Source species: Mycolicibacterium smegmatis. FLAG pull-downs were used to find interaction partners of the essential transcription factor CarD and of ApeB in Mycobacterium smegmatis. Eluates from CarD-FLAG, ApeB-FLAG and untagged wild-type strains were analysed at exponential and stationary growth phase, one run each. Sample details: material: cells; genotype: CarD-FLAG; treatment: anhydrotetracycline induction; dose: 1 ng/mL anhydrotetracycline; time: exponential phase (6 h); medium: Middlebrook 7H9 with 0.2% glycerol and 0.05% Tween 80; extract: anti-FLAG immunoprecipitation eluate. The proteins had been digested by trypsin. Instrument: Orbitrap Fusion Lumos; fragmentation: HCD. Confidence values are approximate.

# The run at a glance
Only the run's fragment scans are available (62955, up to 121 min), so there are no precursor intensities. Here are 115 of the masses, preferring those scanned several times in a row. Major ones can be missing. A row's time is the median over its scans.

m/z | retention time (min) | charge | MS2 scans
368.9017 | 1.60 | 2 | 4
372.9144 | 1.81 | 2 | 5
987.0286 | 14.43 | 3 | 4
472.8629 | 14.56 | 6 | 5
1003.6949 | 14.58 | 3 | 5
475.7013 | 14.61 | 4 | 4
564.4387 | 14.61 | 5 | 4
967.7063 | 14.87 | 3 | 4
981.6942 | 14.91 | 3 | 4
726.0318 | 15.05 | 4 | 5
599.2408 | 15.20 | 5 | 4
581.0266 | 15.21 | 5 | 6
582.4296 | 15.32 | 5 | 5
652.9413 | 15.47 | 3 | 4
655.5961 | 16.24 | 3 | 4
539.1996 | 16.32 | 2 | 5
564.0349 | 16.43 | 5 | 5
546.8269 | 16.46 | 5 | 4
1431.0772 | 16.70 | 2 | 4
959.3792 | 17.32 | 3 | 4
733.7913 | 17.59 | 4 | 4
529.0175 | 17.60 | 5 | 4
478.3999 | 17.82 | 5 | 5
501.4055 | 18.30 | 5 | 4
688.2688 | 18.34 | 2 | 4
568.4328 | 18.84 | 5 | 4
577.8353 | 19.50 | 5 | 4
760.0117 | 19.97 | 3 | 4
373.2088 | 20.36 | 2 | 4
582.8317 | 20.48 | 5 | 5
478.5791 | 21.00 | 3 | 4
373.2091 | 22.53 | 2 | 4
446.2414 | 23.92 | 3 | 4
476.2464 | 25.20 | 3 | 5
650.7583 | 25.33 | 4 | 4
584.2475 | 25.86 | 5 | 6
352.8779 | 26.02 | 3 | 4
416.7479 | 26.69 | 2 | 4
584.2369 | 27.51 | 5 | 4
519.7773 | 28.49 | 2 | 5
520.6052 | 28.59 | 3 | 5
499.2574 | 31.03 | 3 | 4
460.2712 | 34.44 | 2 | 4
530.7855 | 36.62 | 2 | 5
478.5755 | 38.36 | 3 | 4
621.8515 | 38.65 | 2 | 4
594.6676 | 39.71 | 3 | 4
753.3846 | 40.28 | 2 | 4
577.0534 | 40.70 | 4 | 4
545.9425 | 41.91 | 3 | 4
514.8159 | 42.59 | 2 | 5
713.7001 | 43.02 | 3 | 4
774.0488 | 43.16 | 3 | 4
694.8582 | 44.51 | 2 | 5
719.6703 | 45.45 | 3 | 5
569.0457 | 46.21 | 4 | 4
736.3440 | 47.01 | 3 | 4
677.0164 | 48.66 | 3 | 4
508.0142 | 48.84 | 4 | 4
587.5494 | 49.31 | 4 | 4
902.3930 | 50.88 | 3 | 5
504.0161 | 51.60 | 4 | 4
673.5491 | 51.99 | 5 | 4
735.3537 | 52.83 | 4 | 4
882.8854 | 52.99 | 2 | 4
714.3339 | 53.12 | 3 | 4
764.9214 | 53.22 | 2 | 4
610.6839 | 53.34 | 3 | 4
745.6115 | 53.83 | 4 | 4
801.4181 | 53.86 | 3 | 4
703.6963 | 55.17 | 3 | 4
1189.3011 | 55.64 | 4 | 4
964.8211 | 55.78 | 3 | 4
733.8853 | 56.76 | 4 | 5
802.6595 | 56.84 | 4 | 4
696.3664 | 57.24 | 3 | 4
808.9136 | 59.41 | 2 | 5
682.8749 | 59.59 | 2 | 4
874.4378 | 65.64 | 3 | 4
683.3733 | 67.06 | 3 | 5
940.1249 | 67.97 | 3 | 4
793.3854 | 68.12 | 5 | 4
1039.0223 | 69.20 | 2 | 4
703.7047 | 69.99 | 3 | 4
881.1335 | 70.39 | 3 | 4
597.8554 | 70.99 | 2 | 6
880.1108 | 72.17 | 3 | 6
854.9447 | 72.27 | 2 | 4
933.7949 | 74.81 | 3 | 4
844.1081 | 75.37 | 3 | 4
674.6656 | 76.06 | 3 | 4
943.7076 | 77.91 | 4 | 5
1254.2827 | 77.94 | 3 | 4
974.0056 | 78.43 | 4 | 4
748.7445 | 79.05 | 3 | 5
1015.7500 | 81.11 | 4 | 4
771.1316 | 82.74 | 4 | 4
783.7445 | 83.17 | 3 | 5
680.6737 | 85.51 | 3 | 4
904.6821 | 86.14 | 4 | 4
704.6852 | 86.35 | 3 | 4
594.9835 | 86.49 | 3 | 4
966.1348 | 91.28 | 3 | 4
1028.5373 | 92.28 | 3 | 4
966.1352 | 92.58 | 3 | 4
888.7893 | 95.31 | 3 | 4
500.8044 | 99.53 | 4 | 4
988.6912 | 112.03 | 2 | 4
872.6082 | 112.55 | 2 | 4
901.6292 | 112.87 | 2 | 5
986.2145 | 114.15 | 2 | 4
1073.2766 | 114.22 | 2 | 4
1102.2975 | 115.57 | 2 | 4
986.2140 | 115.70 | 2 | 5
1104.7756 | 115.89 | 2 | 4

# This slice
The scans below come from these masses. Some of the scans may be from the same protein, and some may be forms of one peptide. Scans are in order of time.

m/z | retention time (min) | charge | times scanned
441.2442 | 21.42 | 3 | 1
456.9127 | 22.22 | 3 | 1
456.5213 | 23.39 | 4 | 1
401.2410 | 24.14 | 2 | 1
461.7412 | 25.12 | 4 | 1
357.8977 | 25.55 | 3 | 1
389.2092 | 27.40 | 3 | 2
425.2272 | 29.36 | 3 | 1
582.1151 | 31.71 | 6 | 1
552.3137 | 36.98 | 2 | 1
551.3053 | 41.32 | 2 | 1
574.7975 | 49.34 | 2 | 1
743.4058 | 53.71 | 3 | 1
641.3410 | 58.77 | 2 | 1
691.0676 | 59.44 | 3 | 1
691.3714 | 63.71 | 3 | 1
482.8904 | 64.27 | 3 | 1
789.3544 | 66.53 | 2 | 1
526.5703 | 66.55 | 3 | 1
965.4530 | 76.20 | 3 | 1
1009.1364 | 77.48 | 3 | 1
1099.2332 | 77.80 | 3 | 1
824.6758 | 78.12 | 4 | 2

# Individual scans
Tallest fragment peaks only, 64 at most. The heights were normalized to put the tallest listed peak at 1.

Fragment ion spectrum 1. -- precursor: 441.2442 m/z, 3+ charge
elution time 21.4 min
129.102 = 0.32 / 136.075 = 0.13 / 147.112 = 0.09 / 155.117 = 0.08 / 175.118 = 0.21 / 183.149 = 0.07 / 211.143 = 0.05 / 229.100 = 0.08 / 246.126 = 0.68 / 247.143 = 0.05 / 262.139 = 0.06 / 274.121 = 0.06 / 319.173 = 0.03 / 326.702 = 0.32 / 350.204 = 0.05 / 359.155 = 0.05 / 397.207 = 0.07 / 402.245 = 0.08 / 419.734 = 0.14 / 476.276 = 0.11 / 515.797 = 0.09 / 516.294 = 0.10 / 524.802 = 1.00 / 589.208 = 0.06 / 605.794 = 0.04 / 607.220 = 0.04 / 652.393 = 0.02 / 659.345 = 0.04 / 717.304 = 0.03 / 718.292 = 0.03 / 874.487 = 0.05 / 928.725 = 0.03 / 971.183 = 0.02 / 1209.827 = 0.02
Potential peptides:
1) C(+57.02)LPLADHIARR (0.90)
Source protein: RNA polymerase sigma-F factor (MSMEG_1804, A0QTD8)
Fragment ions: 524.802 y9++, 246.126 a2, 326.702 y5++, 175.118 y1, 419.734 y7++, 476.276 y8++, 516.294 y9-NH3++, 515.797 y9-H2O++, 183.149 internal LP-CO, 397.207 internal PLAD, 274.121 b2, 211.143 internal LP, 350.204 y9+++, 652.393 y5

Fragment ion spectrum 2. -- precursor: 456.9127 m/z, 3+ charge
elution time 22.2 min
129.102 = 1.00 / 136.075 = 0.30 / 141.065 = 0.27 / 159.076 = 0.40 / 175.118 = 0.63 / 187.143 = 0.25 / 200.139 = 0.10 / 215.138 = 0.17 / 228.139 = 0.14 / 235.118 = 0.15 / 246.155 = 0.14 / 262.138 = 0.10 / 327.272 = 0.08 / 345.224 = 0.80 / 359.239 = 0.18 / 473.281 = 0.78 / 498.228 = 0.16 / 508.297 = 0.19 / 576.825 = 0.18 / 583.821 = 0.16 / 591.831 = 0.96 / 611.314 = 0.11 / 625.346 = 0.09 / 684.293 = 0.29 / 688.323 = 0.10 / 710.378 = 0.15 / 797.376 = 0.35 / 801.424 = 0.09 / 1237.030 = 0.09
Potential peptides:
1) GEPREDLVQVAR (0.99)
Source protein: RNA polymerase sigma-F factor (MSMEG_1804, A0QTD8)
Fragment ions: 591.831 y10++, 345.224 y3, 473.281 y4, 175.118 y1, 159.076 a2, 797.376 b7, 684.293 b6, 498.228 internal PRED, 710.378 internal PREDLV, 246.155 y2, 611.314 internal PREDL

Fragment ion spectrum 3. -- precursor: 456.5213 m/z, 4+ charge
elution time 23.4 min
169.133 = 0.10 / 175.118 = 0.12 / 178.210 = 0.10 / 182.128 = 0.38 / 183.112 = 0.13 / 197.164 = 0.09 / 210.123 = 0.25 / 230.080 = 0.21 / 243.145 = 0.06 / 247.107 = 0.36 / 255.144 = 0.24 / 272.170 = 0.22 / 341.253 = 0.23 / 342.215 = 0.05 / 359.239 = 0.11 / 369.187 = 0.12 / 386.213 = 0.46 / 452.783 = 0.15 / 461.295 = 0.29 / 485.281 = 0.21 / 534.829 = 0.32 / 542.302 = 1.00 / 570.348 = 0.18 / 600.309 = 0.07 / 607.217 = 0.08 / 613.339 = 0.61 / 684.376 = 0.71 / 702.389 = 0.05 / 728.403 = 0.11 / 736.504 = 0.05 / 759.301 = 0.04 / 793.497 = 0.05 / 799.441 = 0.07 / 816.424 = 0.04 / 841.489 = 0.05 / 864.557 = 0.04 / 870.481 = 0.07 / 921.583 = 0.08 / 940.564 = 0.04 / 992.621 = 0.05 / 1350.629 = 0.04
Potential peptides:
1) KVIKPVAGQFAAAGVNPR (0.99)
Source protein: Large ribosomal subunit protein uL3 (rplC, A0QSD1)
Fragment ions: 542.302 y5, 684.376 y7, 613.339 y6, 386.213 y3, 534.829 b10++, 461.295 b9++, 255.144 y2-NH3, 341.253 b3, 272.170 y2, 485.281 y4, 570.348 b11++, 452.783 b9-NH3++, 175.118 y1, 369.187 y3-NH3, 921.583 b9, 600.309 internal PVAGQF, 243.145 y4++, 736.504 b7

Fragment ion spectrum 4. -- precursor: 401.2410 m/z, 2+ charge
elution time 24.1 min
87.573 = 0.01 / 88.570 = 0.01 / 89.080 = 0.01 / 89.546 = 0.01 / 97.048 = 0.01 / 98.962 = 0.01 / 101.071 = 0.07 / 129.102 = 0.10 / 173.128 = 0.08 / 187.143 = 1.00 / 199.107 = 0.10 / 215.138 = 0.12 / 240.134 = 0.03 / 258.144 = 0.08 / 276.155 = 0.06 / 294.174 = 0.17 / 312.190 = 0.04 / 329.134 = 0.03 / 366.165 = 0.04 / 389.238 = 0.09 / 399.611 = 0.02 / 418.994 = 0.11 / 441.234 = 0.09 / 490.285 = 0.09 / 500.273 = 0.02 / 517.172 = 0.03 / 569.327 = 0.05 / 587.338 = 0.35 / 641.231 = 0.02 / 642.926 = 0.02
Potential peptides:
1) TLPTELK (0.70)
2) TLPTLEK (0.10)
The order of two neighbouring residues is in doubt.
Source protein: Hydroxymethylglutaryl-CoA lyase (MSMEG_2024, A0QTZ8), if the peptide is right
Fragment ions, taking the likeliest candidate: 187.143 a2, 587.338 y5, 294.174 y5++, 215.138 b2, 129.102 y1-H2O, 199.107 internal PT, 441.234 internal LPTE, 490.285 y4, 389.238 y3, 569.327 y5-H2O, 312.190 b3

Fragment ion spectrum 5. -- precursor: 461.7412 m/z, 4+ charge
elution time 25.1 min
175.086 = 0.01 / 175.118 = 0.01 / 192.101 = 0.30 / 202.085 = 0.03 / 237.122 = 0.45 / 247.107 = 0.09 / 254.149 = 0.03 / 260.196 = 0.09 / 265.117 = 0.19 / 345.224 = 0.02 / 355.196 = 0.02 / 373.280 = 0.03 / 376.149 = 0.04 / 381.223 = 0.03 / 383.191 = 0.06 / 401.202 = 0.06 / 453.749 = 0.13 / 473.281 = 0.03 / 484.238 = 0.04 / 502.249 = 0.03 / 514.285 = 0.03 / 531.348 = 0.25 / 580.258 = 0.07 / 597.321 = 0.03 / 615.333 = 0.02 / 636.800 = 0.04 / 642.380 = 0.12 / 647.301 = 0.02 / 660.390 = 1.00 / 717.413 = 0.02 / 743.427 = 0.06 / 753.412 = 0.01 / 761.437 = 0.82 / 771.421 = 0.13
Against scan 2, this peptide measures about 475.22 Da heavier. The peaks in common include that scan's y1, y3 and y4.
Potential peptides:
1) FDGRGEPREDLVQVAR (0.90)
Source protein: RNA polymerase sigma-F factor (MSMEG_1804, A0QTD8)
Fragment ions: 580.258 b10++, 636.800 b11++, 473.281 y4, 345.224 y3, 175.118 y1

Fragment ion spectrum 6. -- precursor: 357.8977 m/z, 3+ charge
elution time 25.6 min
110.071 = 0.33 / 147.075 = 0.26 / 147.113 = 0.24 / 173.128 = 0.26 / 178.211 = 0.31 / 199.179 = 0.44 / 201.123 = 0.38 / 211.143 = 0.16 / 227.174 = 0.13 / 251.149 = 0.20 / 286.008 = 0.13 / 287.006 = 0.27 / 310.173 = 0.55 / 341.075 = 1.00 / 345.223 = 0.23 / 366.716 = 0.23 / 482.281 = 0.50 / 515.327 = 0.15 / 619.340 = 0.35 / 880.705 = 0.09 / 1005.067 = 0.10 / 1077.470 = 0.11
Potential peptides:
1) LLLLHHIGR (0.99)
Source protein: Deazaflavin-dependent nitroreductase family protein (MSMEI_1937, I7FI08)
Fragment ions: 310.173 y5++, 482.281 y4, 199.179 a2, 619.340 y5, 110.071 Imm-H, 345.223 y3, 366.716 y6++, 251.149 internal LH, 227.174 b2

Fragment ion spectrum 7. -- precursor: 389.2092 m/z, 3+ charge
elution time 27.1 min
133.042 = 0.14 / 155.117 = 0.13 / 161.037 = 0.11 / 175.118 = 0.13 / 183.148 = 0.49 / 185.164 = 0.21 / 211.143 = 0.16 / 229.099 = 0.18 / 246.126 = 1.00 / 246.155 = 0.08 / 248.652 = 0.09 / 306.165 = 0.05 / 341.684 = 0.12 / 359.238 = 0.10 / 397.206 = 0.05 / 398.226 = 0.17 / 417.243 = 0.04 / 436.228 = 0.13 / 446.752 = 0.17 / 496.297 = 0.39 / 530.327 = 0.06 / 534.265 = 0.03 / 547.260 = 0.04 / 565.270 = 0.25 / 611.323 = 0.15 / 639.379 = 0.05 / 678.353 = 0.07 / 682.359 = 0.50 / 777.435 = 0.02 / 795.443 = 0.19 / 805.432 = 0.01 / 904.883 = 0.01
Against scan 1, the neutral mass is about 156.10 Da lighter. Shared peaks include that scan's y1. Moved by the same mass, divided by the ion's charge: scan 1's y5 to 496.297 (y4 here), y5++ to 248.652 (y4++ here), y7++ to 341.684 (y6++ here), y8++ to 398.226 (y7++ here), y9++ to 446.752 (y8++ here).
Potential peptides:
1) C(+57.02)LPLADHIAR (0.99)
Source protein: RNA polymerase sigma-F factor (MSMEG_1804, A0QTD8)
Fragment ions: 246.126 a2, 682.359 y6, 183.148 internal LP-CO, 496.297 y4, 795.443 y7, 446.752 y8++, 398.226 y7++, 211.143 internal LP, 611.323 y5, 133.042 a1, 175.118 y1, 341.684 y6++, 359.238 y3, 248.652 y4++, 246.155 y2, 397.206 internal PLAD, 306.165 y5++, 534.265 internal PLADH, 777.435 y7-H2O

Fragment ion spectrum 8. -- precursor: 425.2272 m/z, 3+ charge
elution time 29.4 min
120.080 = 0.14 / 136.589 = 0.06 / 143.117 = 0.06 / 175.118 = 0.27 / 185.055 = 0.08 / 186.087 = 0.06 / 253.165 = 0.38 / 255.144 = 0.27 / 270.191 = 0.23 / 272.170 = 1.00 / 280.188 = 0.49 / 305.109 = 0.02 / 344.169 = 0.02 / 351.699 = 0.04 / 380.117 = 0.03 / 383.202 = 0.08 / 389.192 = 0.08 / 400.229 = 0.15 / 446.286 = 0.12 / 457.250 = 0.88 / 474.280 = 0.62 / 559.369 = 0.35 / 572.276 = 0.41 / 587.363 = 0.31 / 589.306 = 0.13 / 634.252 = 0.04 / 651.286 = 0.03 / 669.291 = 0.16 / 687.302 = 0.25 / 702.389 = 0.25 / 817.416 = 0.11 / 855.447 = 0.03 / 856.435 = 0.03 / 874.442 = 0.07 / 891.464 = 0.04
Potential peptides:
1) FVAREVDGPQR (0.95)
Source protein: Nitroreductase (MSMEG_6325, A0R5V5)
Fragment ions: 457.250 y4, 474.280 b4, 572.276 y5, 175.118 y1, 702.389 b6, 400.229 y3, 120.080 Imm-F, 446.286 a4, 817.416 b7, 383.202 y3-NH3, 874.442 b8, 351.699 b6++, 856.435 b8-H2O

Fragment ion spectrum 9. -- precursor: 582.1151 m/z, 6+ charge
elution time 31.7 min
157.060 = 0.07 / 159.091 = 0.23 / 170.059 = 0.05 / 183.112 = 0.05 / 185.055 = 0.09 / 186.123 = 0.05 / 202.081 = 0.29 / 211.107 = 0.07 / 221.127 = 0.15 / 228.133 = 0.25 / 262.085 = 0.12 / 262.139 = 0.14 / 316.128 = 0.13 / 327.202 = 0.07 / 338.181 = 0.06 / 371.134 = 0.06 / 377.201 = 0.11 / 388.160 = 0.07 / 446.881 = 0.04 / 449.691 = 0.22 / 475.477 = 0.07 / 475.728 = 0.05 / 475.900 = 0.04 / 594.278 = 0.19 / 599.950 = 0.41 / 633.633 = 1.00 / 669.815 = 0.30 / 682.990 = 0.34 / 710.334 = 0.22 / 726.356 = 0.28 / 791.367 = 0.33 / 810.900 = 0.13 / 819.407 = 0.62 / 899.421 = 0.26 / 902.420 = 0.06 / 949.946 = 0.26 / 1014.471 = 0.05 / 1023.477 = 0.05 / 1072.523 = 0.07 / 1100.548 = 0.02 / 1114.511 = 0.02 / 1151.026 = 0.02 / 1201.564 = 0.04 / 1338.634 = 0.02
Potential peptides:
1) LNVQKSNWEAGNTFTC(+57.02)SVLHEGLHNHHTEK (0.90)
Fragment ions: 633.633 y16+++, 819.407 y14++, 599.950 y15+++, 669.815 y11++, 202.081 internal SN, 726.356 y12++, 949.946 y16++, 899.421 y15++, 228.133 b2, 159.091 Imm-W, 316.128 internal WE, 810.900 y14-NH3++, 262.085 internal TC(+57.02), 377.201 y3, 388.160 internal SNW, 211.107 b2-NH3, 1072.523 y9, 327.202 b3, 902.420 y7, 1014.471 y17-H2O++, 1023.477 y17++, 1201.564 y10, 446.881 y11+++, 1114.511 b29+++, 1151.026 y20-NH3++, 1338.634 y11

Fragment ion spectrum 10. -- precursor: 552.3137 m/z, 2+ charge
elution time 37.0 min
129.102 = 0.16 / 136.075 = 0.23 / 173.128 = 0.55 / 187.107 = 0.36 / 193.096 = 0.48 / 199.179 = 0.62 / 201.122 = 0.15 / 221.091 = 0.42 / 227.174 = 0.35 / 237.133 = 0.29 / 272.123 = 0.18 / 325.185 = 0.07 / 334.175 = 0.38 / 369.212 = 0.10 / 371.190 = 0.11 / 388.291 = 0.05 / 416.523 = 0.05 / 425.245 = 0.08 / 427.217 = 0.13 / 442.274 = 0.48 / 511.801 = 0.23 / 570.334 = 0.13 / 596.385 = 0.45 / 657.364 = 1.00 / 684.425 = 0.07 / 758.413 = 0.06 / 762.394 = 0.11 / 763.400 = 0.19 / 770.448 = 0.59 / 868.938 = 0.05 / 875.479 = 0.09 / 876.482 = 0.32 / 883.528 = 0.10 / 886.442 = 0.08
Potential peptides:
1) GYLLSQPGLR (0.99)
Source protein: Galactofuranosyltransferase GlfT1 (glfT1, A0R5Z2)
Fragment ions: 657.364 y6, 199.179 internal LL-CO, 770.448 y7, 173.128 internal LS-CO, 442.274 y4, 193.096 a2, 221.091 b2, 334.175 b3, 227.174 internal LL, 136.075 Imm-Y, 201.122 internal LS, 570.334 y5, 883.528 y8, 425.245 y4-NH3

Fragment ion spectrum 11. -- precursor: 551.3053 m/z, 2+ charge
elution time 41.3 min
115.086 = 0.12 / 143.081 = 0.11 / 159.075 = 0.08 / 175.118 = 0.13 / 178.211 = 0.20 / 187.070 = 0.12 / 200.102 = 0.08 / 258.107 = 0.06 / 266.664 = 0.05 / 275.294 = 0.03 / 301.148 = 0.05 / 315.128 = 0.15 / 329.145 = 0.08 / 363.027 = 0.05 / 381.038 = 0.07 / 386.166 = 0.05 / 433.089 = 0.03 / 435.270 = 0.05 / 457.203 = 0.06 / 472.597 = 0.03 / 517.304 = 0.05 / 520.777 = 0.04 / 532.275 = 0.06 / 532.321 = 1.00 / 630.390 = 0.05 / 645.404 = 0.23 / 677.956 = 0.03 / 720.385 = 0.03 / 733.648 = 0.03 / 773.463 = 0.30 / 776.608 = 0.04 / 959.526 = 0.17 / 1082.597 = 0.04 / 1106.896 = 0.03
Potential peptides:
1) AAGEQIPFIR (0.99)
Source protein: Deazaflavin-dependent nitroreductase family protein (MSMEI_1937, I7FI08)
Fragment ions: 532.321 y4, 773.463 y6, 645.404 y5, 959.526 y8, 315.128 internal GEQ, 175.118 y1, 187.070 internal GE, 115.086 a2, 143.081 b2, 159.075 internal GE-CO, 200.102 b3, 329.145 b4, 258.107 internal EQ, 457.203 b5, 301.148 a4, 435.270 y3, 386.166 internal AGEQ

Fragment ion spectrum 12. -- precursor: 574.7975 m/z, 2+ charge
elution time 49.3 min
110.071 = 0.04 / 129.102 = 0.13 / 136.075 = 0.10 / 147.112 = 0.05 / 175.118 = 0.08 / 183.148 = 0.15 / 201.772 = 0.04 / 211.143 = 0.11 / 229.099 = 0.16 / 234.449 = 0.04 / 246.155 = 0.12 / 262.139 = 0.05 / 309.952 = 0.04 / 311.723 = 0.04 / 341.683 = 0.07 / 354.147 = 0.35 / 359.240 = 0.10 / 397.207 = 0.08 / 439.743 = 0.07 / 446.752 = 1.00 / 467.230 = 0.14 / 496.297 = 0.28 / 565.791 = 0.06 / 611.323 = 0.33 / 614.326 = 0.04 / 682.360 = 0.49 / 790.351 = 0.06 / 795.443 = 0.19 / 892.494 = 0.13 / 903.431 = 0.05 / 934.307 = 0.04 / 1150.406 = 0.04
Relative to scan 7, the neutral mass is about 17.03 Da lighter. The peaks in common include that scan's y2, y3, y4, y5, y6, y6++, y7 and y8++.
Potential peptides:
1) C(+39.99)LPLADHIAR (0.75)
Source protein: RNA polymerase sigma-F factor (MSMEG_1804, A0QTD8), if the peptide is right
Fragment ions: 446.752 y8++, 682.360 y6, 354.147 b3, 611.323 y5, 496.297 y4, 795.443 y7, 229.099 a2, 183.148 internal LP-CO, 467.230 b4, 892.494 y8, 246.155 y2, 211.143 internal LP, 359.240 y3, 397.207 internal PLAD, 175.118 y1, 341.683 y6++, 565.791 parent-H2O++, 790.351 b7, 903.431 b8, 110.071 Imm-H

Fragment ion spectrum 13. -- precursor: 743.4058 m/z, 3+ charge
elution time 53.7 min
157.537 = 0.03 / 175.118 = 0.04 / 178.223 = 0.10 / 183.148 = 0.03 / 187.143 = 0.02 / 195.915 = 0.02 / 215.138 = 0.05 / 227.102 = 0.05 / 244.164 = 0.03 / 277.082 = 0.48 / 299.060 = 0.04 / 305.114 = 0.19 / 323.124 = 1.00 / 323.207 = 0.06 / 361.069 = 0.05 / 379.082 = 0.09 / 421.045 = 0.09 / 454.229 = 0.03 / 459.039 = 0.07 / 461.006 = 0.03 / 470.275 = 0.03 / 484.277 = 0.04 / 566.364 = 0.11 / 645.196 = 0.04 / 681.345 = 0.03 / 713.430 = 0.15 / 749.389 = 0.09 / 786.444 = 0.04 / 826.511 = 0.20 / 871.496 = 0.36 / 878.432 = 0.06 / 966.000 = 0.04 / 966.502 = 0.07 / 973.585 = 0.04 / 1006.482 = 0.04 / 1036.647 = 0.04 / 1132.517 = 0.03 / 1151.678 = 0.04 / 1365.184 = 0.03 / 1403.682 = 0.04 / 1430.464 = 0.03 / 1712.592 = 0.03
Potential peptides:
1) RTIAVTALPLDQAEGADIFAR (0.90)
Source protein: Deazaflavin-dependent nitroreductase family protein (MSMEI_1937, I7FI08)
Fragment ions: 826.511 b8, 713.430 b7, 749.389 y7, 878.432 y8, 175.118 y1, 1036.647 b10, 1151.678 b11

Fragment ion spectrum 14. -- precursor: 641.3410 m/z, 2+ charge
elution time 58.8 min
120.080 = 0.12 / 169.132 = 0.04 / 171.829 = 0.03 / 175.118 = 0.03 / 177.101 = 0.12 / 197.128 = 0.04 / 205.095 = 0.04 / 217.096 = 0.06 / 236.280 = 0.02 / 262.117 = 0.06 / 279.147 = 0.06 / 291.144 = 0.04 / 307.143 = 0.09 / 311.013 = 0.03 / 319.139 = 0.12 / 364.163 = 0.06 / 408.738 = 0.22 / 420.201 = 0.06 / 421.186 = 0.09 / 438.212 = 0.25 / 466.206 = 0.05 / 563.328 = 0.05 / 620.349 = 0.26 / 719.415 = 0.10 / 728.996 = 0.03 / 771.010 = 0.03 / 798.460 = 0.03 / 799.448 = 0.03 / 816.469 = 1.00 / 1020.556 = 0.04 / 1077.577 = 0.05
Potential peptides:
1) GFGGFPVGGAFLR (0.99)
Source protein: Probable malate:quinone oxidoreductase (mqo, A0QVL2)
Fragment ions: 816.469 y8, 620.349 y6, 438.212 a5, 408.738 y8++, 319.139 b4, 177.101 a2, 120.080 Imm-F, 719.415 y7, 262.117 b3, 466.206 b5, 1077.577 y11, 563.328 y5, 291.144 a4, 205.095 b2, 1020.556 y10, 197.128 internal PV, 169.132 internal PV-CO, 799.448 y8-NH3, 175.118 y1

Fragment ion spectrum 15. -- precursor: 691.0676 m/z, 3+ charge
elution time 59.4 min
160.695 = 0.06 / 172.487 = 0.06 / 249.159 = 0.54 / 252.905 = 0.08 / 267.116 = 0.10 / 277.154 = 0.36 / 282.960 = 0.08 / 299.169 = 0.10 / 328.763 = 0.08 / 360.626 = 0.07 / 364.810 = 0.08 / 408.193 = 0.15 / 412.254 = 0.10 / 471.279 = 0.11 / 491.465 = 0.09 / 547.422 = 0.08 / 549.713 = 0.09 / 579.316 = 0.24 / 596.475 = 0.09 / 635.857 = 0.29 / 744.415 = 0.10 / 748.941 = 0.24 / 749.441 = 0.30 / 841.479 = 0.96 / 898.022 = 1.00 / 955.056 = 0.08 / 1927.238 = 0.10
Potential peptides:
1) YLIGQLLLSEPARVETLR (0.90)
Source protein: Probable malate:quinone oxidoreductase (mqo, A0QVL2)
Fragment ions: 898.022 y16++, 841.479 y15++, 249.159 a2, 277.154 b2, 749.441 y13++ isotope, 635.857 y11++, 748.941 y13++, 579.316 y10++, 471.279 y8++, 299.169 internal IGQ, 412.254 internal LIGQ

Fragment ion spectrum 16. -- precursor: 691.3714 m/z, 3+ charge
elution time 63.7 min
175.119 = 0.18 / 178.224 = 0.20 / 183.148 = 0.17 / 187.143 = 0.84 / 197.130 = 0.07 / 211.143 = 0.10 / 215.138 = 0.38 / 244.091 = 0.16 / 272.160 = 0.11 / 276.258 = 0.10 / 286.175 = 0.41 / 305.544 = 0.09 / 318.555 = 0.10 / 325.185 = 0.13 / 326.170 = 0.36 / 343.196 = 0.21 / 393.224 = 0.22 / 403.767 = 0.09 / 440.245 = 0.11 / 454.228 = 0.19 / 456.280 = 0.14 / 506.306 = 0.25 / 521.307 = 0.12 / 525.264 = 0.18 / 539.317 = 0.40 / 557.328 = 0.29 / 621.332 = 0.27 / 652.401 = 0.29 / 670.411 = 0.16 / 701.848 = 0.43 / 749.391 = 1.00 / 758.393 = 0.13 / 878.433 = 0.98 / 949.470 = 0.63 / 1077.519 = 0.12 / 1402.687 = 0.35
Against scan 13, this peptide measures about 156.10 Da lighter. Recurring here: that scan's y1, y7 and y8. Shifted by that mass: that scan's b7 to 557.328 (b6 here), b8 to 670.411 (b7 here).
Potential peptides:
1) TIAVTALPLDQAEGADIFAR (0.99)
Source protein: Deazaflavin-dependent nitroreductase family protein (MSMEI_1937, I7FI08)
Fragment ions: 749.391 y7, 878.433 y8, 187.143 a2, 949.470 y9, 701.848 y13++, 286.175 b3, 539.317 b6-H2O, 215.138 b2, 326.170 internal PLD, 1402.687 y13, 557.328 b6, 652.401 b7-H2O, 621.332 y5, 506.306 y4, 393.224 y3, 343.196 internal AVTA, 454.228 internal PLDQ, 525.264 internal PLDQA, 175.119 y1, 183.148 internal LP-CO, 670.411 b7, 244.091 internal DQ, 758.393 y14++, 1077.519 y10, 272.160 internal AVT, 211.143 internal LP, 197.130 b2-H2O

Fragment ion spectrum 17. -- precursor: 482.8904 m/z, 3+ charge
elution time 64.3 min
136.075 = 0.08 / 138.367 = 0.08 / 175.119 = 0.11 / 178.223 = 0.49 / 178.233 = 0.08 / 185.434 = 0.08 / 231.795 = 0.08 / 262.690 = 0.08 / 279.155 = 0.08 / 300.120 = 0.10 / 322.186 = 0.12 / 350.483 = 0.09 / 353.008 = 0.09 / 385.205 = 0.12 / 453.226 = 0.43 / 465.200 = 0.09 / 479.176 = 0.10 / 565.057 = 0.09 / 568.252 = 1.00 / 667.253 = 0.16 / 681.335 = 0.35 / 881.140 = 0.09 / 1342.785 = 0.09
Potential peptides:
1) TSEYADVLDMFR (0.99)
Source protein: RNA polymerase sigma-F factor (MSMEG_1804, A0QTD8)
Fragment ions: 568.252 y4, 453.226 y3, 681.335 y5, 667.253 b6, 322.186 y2, 175.119 y1, 479.176 internal EYAD, 300.120 b3-H2O, 136.075 Imm-Y

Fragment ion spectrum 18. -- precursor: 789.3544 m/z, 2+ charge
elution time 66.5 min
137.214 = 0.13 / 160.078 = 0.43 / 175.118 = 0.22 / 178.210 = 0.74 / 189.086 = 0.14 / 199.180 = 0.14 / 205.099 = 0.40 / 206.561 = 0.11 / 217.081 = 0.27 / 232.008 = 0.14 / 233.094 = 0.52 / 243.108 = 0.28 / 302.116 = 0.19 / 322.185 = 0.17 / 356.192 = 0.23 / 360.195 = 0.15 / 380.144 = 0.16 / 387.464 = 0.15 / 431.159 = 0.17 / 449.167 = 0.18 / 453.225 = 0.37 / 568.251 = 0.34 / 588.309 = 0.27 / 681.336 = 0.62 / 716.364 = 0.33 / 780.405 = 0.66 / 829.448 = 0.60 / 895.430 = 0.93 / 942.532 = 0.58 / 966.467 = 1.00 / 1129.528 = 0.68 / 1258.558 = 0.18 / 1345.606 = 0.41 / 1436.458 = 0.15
Compared with scan 17, this peptide measures about 131.04 Da heavier. Shared peaks include that scan's y1, y2, y3, y4 and y5.
Potential peptides:
1) MTSEYADVLDMFR (0.99)
Source protein: RNA polymerase sigma-F factor (MSMEG_1804, A0QTD8)
Fragment ions: 966.467 y8, 895.430 y7, 1129.528 y9, 780.405 y6, 681.336 y5, 233.094 b2, 1345.606 y11, 205.099 a2, 453.225 y3, 568.251 y4, 217.081 internal SE, 175.118 y1, 302.116 b3-H2O, 449.167 b4, 322.185 y2, 431.159 b4-H2O, 380.144 internal SEY, 189.086 internal TS
Apparently also in the isolation window: NQILNLTTDNANILLQIDNAR, charge 3, m/z 789.76; its peaks: 243.108 b2, 356.192 b3, 360.195 y3, 588.309 y5, 716.364 y6, 829.448 y7, 942.532 y8

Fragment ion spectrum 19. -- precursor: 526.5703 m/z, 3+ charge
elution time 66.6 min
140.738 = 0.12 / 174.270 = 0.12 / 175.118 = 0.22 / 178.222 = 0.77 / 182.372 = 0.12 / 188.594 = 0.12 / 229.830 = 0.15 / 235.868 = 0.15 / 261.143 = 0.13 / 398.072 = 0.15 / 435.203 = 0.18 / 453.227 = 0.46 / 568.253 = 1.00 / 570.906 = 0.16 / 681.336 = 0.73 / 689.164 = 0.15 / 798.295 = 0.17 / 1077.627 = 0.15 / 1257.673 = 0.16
The same neutral mass as scan 18, in a different charge state and at about the same time. The peaks in common include scan 18's y1, y3, y4 and y5.
Potential peptides:
1) MTSEYADVLDMFR (0.90)
Source protein: RNA polymerase sigma-F factor (MSMEG_1804, A0QTD8)
Fragment ions: 568.253 y4, 681.336 y5, 453.227 y3, 175.118 y1, 798.295 b7

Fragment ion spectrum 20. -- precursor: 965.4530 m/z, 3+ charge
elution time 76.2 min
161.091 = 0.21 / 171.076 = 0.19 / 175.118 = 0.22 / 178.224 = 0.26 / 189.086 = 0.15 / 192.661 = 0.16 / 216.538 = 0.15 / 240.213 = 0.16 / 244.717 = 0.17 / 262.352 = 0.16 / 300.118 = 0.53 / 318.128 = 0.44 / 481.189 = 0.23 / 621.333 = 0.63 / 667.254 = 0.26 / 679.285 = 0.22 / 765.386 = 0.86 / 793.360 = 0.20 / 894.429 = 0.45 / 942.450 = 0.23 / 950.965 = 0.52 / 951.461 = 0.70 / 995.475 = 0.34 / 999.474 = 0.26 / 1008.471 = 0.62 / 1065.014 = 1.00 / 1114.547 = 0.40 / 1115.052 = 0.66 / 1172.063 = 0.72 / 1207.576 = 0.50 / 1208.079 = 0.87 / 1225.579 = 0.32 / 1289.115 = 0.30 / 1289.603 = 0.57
Potential peptides:
1) TSEYADVLDMFRELAGTTEGSPSYVR (0.99)
Source protein: RNA polymerase sigma-F factor (MSMEG_1804, A0QTD8)
Fragment ions: 1065.014 y19++, 1208.079 y22++ isotope, 765.386 y7, 1172.063 y21++, 951.461 y17++ isotope, 1115.052 y20++ isotope, 621.333 y5, 1008.471 y18++, 300.118 b3-H2O, 950.965 y17++, 1207.576 y22++, 894.429 y8, 318.128 b3, 1114.547 y20++, 995.475 y9, 1289.115 y23++, 999.474 y18-H2O++, 667.254 b6, 481.189 b4, 942.450 y17-NH3++, 175.118 y1, 161.091 a2, 171.076 b2-H2O, 189.086 b2

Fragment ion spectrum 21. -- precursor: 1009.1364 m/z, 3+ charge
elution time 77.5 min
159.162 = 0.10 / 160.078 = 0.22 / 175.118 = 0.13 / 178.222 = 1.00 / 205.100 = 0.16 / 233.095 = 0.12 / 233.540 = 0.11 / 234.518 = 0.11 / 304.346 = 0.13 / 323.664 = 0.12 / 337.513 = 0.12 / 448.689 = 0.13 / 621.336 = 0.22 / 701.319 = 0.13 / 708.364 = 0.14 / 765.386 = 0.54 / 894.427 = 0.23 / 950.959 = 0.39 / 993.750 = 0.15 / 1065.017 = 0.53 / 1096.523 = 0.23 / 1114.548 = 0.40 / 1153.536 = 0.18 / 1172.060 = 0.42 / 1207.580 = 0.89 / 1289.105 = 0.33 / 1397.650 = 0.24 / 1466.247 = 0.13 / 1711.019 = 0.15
Against scan 20, this peptide measures about 131.05 Da heavier. The peaks in common include scan 20's y7, y8, y17++, y19++, y20++, y21++, y22++ and y23++.
Potential peptides:
1) MTSEYADVLDMFRELAGTTEGSPSYVR (0.99)
Source protein: RNA polymerase sigma-F factor (MSMEG_1804, A0QTD8)
Fragment ions: 1207.580 y22++, 765.386 y7, 1065.017 y19++, 1172.060 y21++, 1114.548 y20++, 950.959 y17++, 1289.105 y23++, 1096.523 y10, 894.427 y8, 621.336 y5, 1153.536 y11, 205.100 a2, 708.364 y6, 175.118 y1, 233.095 b2

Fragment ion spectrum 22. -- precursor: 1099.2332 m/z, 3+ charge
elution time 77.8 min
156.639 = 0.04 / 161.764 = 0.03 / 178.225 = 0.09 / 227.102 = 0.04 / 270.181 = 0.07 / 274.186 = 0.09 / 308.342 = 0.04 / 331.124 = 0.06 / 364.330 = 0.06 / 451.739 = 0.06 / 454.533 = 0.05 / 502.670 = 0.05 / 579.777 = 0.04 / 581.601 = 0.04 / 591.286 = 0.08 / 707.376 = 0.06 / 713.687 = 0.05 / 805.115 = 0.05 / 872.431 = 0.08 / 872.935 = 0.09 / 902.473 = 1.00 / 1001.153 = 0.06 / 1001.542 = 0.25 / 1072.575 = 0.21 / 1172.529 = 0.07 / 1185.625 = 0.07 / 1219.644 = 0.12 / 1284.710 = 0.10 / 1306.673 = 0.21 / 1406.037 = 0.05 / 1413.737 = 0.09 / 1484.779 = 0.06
Potential peptides:
1) VGLVNAVNRFDVEAGSDFVSFAVPTIMGEVR (0.90)
Source protein: RNA polymerase sigma-F factor (MSMEG_1804, A0QTD8)
Fragment ions: 902.473 y8, 1001.542 y9, 1072.575 y10, 1306.673 y12, 1219.644 y11, 1284.710 b12, 872.935 b17++ isotope, 274.186 y2, 1413.737 b13, 591.286 y5, 872.431 b17++, 270.181 b3, 1185.625 b11, 707.376 b13++, 331.124 internal AGSD, 451.739 y8++, 1484.779 b14

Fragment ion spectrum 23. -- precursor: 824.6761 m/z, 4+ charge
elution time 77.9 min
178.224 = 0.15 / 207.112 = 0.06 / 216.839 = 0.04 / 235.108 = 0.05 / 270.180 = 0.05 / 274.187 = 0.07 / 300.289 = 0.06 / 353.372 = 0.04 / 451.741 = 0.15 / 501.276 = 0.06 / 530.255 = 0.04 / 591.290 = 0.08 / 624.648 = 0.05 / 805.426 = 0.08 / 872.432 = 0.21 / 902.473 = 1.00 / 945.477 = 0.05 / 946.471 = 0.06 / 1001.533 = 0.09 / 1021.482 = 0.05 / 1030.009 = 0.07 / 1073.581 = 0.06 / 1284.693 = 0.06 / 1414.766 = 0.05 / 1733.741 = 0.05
The same neutral mass as scan 22, at another charge and at about the same time. Shared peaks include that scan's b3, b12, b17++, y2, y5, y8, y8++ and y9.
Potential peptides:
1) VGLVNAVNRFDVEAGSDFVSFAVPTIMGEVR (0.90)
Source protein: RNA polymerase sigma-F factor (MSMEG_1804, A0QTD8)
Fragment ions: 902.473 y8, 872.432 b17++, 451.741 y8++, 1001.533 y9, 591.290 y5, 805.426 y7, 274.187 y2, 1030.009 b20-H2O++, 501.276 y9++, 1284.693 b12, 207.112 internal SF-CO, 235.108 internal SF, 270.180 b3

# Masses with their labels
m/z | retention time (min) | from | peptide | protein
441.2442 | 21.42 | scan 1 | C(+57.02)LPLADHIARR | RNA polymerase sigma-F factor (A0QTD8)
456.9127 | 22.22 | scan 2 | GEPREDLVQVAR | RNA polymerase sigma-F factor (A0QTD8)
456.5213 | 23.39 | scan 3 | KVIKPVAGQFAAAGVNPR | rplC
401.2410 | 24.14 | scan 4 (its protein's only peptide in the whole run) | TLPTELK (uncertain) | Hydroxymethylglutaryl-CoA lyase (A0QTZ8), if the peptide is right (rests on one peptide)
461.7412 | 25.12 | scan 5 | FDGRGEPREDLVQVAR | RNA polymerase sigma-F factor (A0QTD8)
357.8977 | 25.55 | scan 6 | LLLLHHIGR | Deazaflavin-dependent nitroreductase family protein (I7FI08)
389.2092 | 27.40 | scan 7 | C(+57.02)LPLADHIAR | RNA polymerase sigma-F factor (A0QTD8)
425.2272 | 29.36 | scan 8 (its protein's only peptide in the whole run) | FVAREVDGPQR | Nitroreductase (A0R5V5) (rests on one peptide)
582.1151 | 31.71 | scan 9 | LNVQKSNWEAGNTFTC(+57.02)SVLHEGLHNHHTEK | -
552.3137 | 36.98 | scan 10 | GYLLSQPGLR | glfT1
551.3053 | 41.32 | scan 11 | AAGEQIPFIR | Deazaflavin-dependent nitroreductase family protein (I7FI08)
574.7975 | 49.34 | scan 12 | C(+39.99)LPLADHIAR (uncertain) | RNA polymerase sigma-F factor (A0QTD8), if the peptide is right
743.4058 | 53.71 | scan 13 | RTIAVTALPLDQAEGADIFAR | Deazaflavin-dependent nitroreductase family protein (I7FI08)
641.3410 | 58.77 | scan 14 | GFGGFPVGGAFLR | mqo
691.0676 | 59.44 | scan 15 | YLIGQLLLSEPARVETLR | mqo
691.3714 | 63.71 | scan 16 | TIAVTALPLDQAEGADIFAR | Deazaflavin-dependent nitroreductase family protein (I7FI08)
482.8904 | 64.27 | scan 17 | TSEYADVLDMFR | RNA polymerase sigma-F factor (A0QTD8)
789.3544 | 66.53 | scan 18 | MTSEYADVLDMFR | RNA polymerase sigma-F factor (A0QTD8)
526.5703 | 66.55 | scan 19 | MTSEYADVLDMFR | RNA polymerase sigma-F factor (A0QTD8)
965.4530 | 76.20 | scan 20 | TSEYADVLDMFRELAGTTEGSPSYVR | RNA polymerase sigma-F factor (A0QTD8)
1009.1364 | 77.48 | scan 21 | MTSEYADVLDMFRELAGTTEGSPSYVR | RNA polymerase sigma-F factor (A0QTD8)
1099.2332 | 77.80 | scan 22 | VGLVNAVNRFDVEAGSDFVSFAVPTIMGEVR | RNA polymerase sigma-F factor (A0QTD8)
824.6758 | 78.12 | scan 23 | VGLVNAVNRFDVEAGSDFVSFAVPTIMGEVR | RNA polymerase sigma-F factor (A0QTD8)

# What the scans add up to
- Scans 1, 2, 5, 7, 17, 18, 19, 20, 21, 22 and 23: 9 peptides of RNA polymerase sigma-F factor (MSMEG_1804, A0QTD8). These scans cover residues 1-27 and 36-93 of its 250 residues. Scan 12 may belong here too.
- Scans 6, 11, 13 and 16: 4 peptides of Deazaflavin-dependent nitroreductase family protein (MSMEI_1937, I7FI08). These scans cover residues 37-45, 96-116 and 146-155 of its 162 residues.
- Scans 14 and 15: 2 peptides of Probable malate:quinone oxidoreductase (mqo, A0QVL2). These scans cover residues 265-277 and 364-381 of its 510 residues.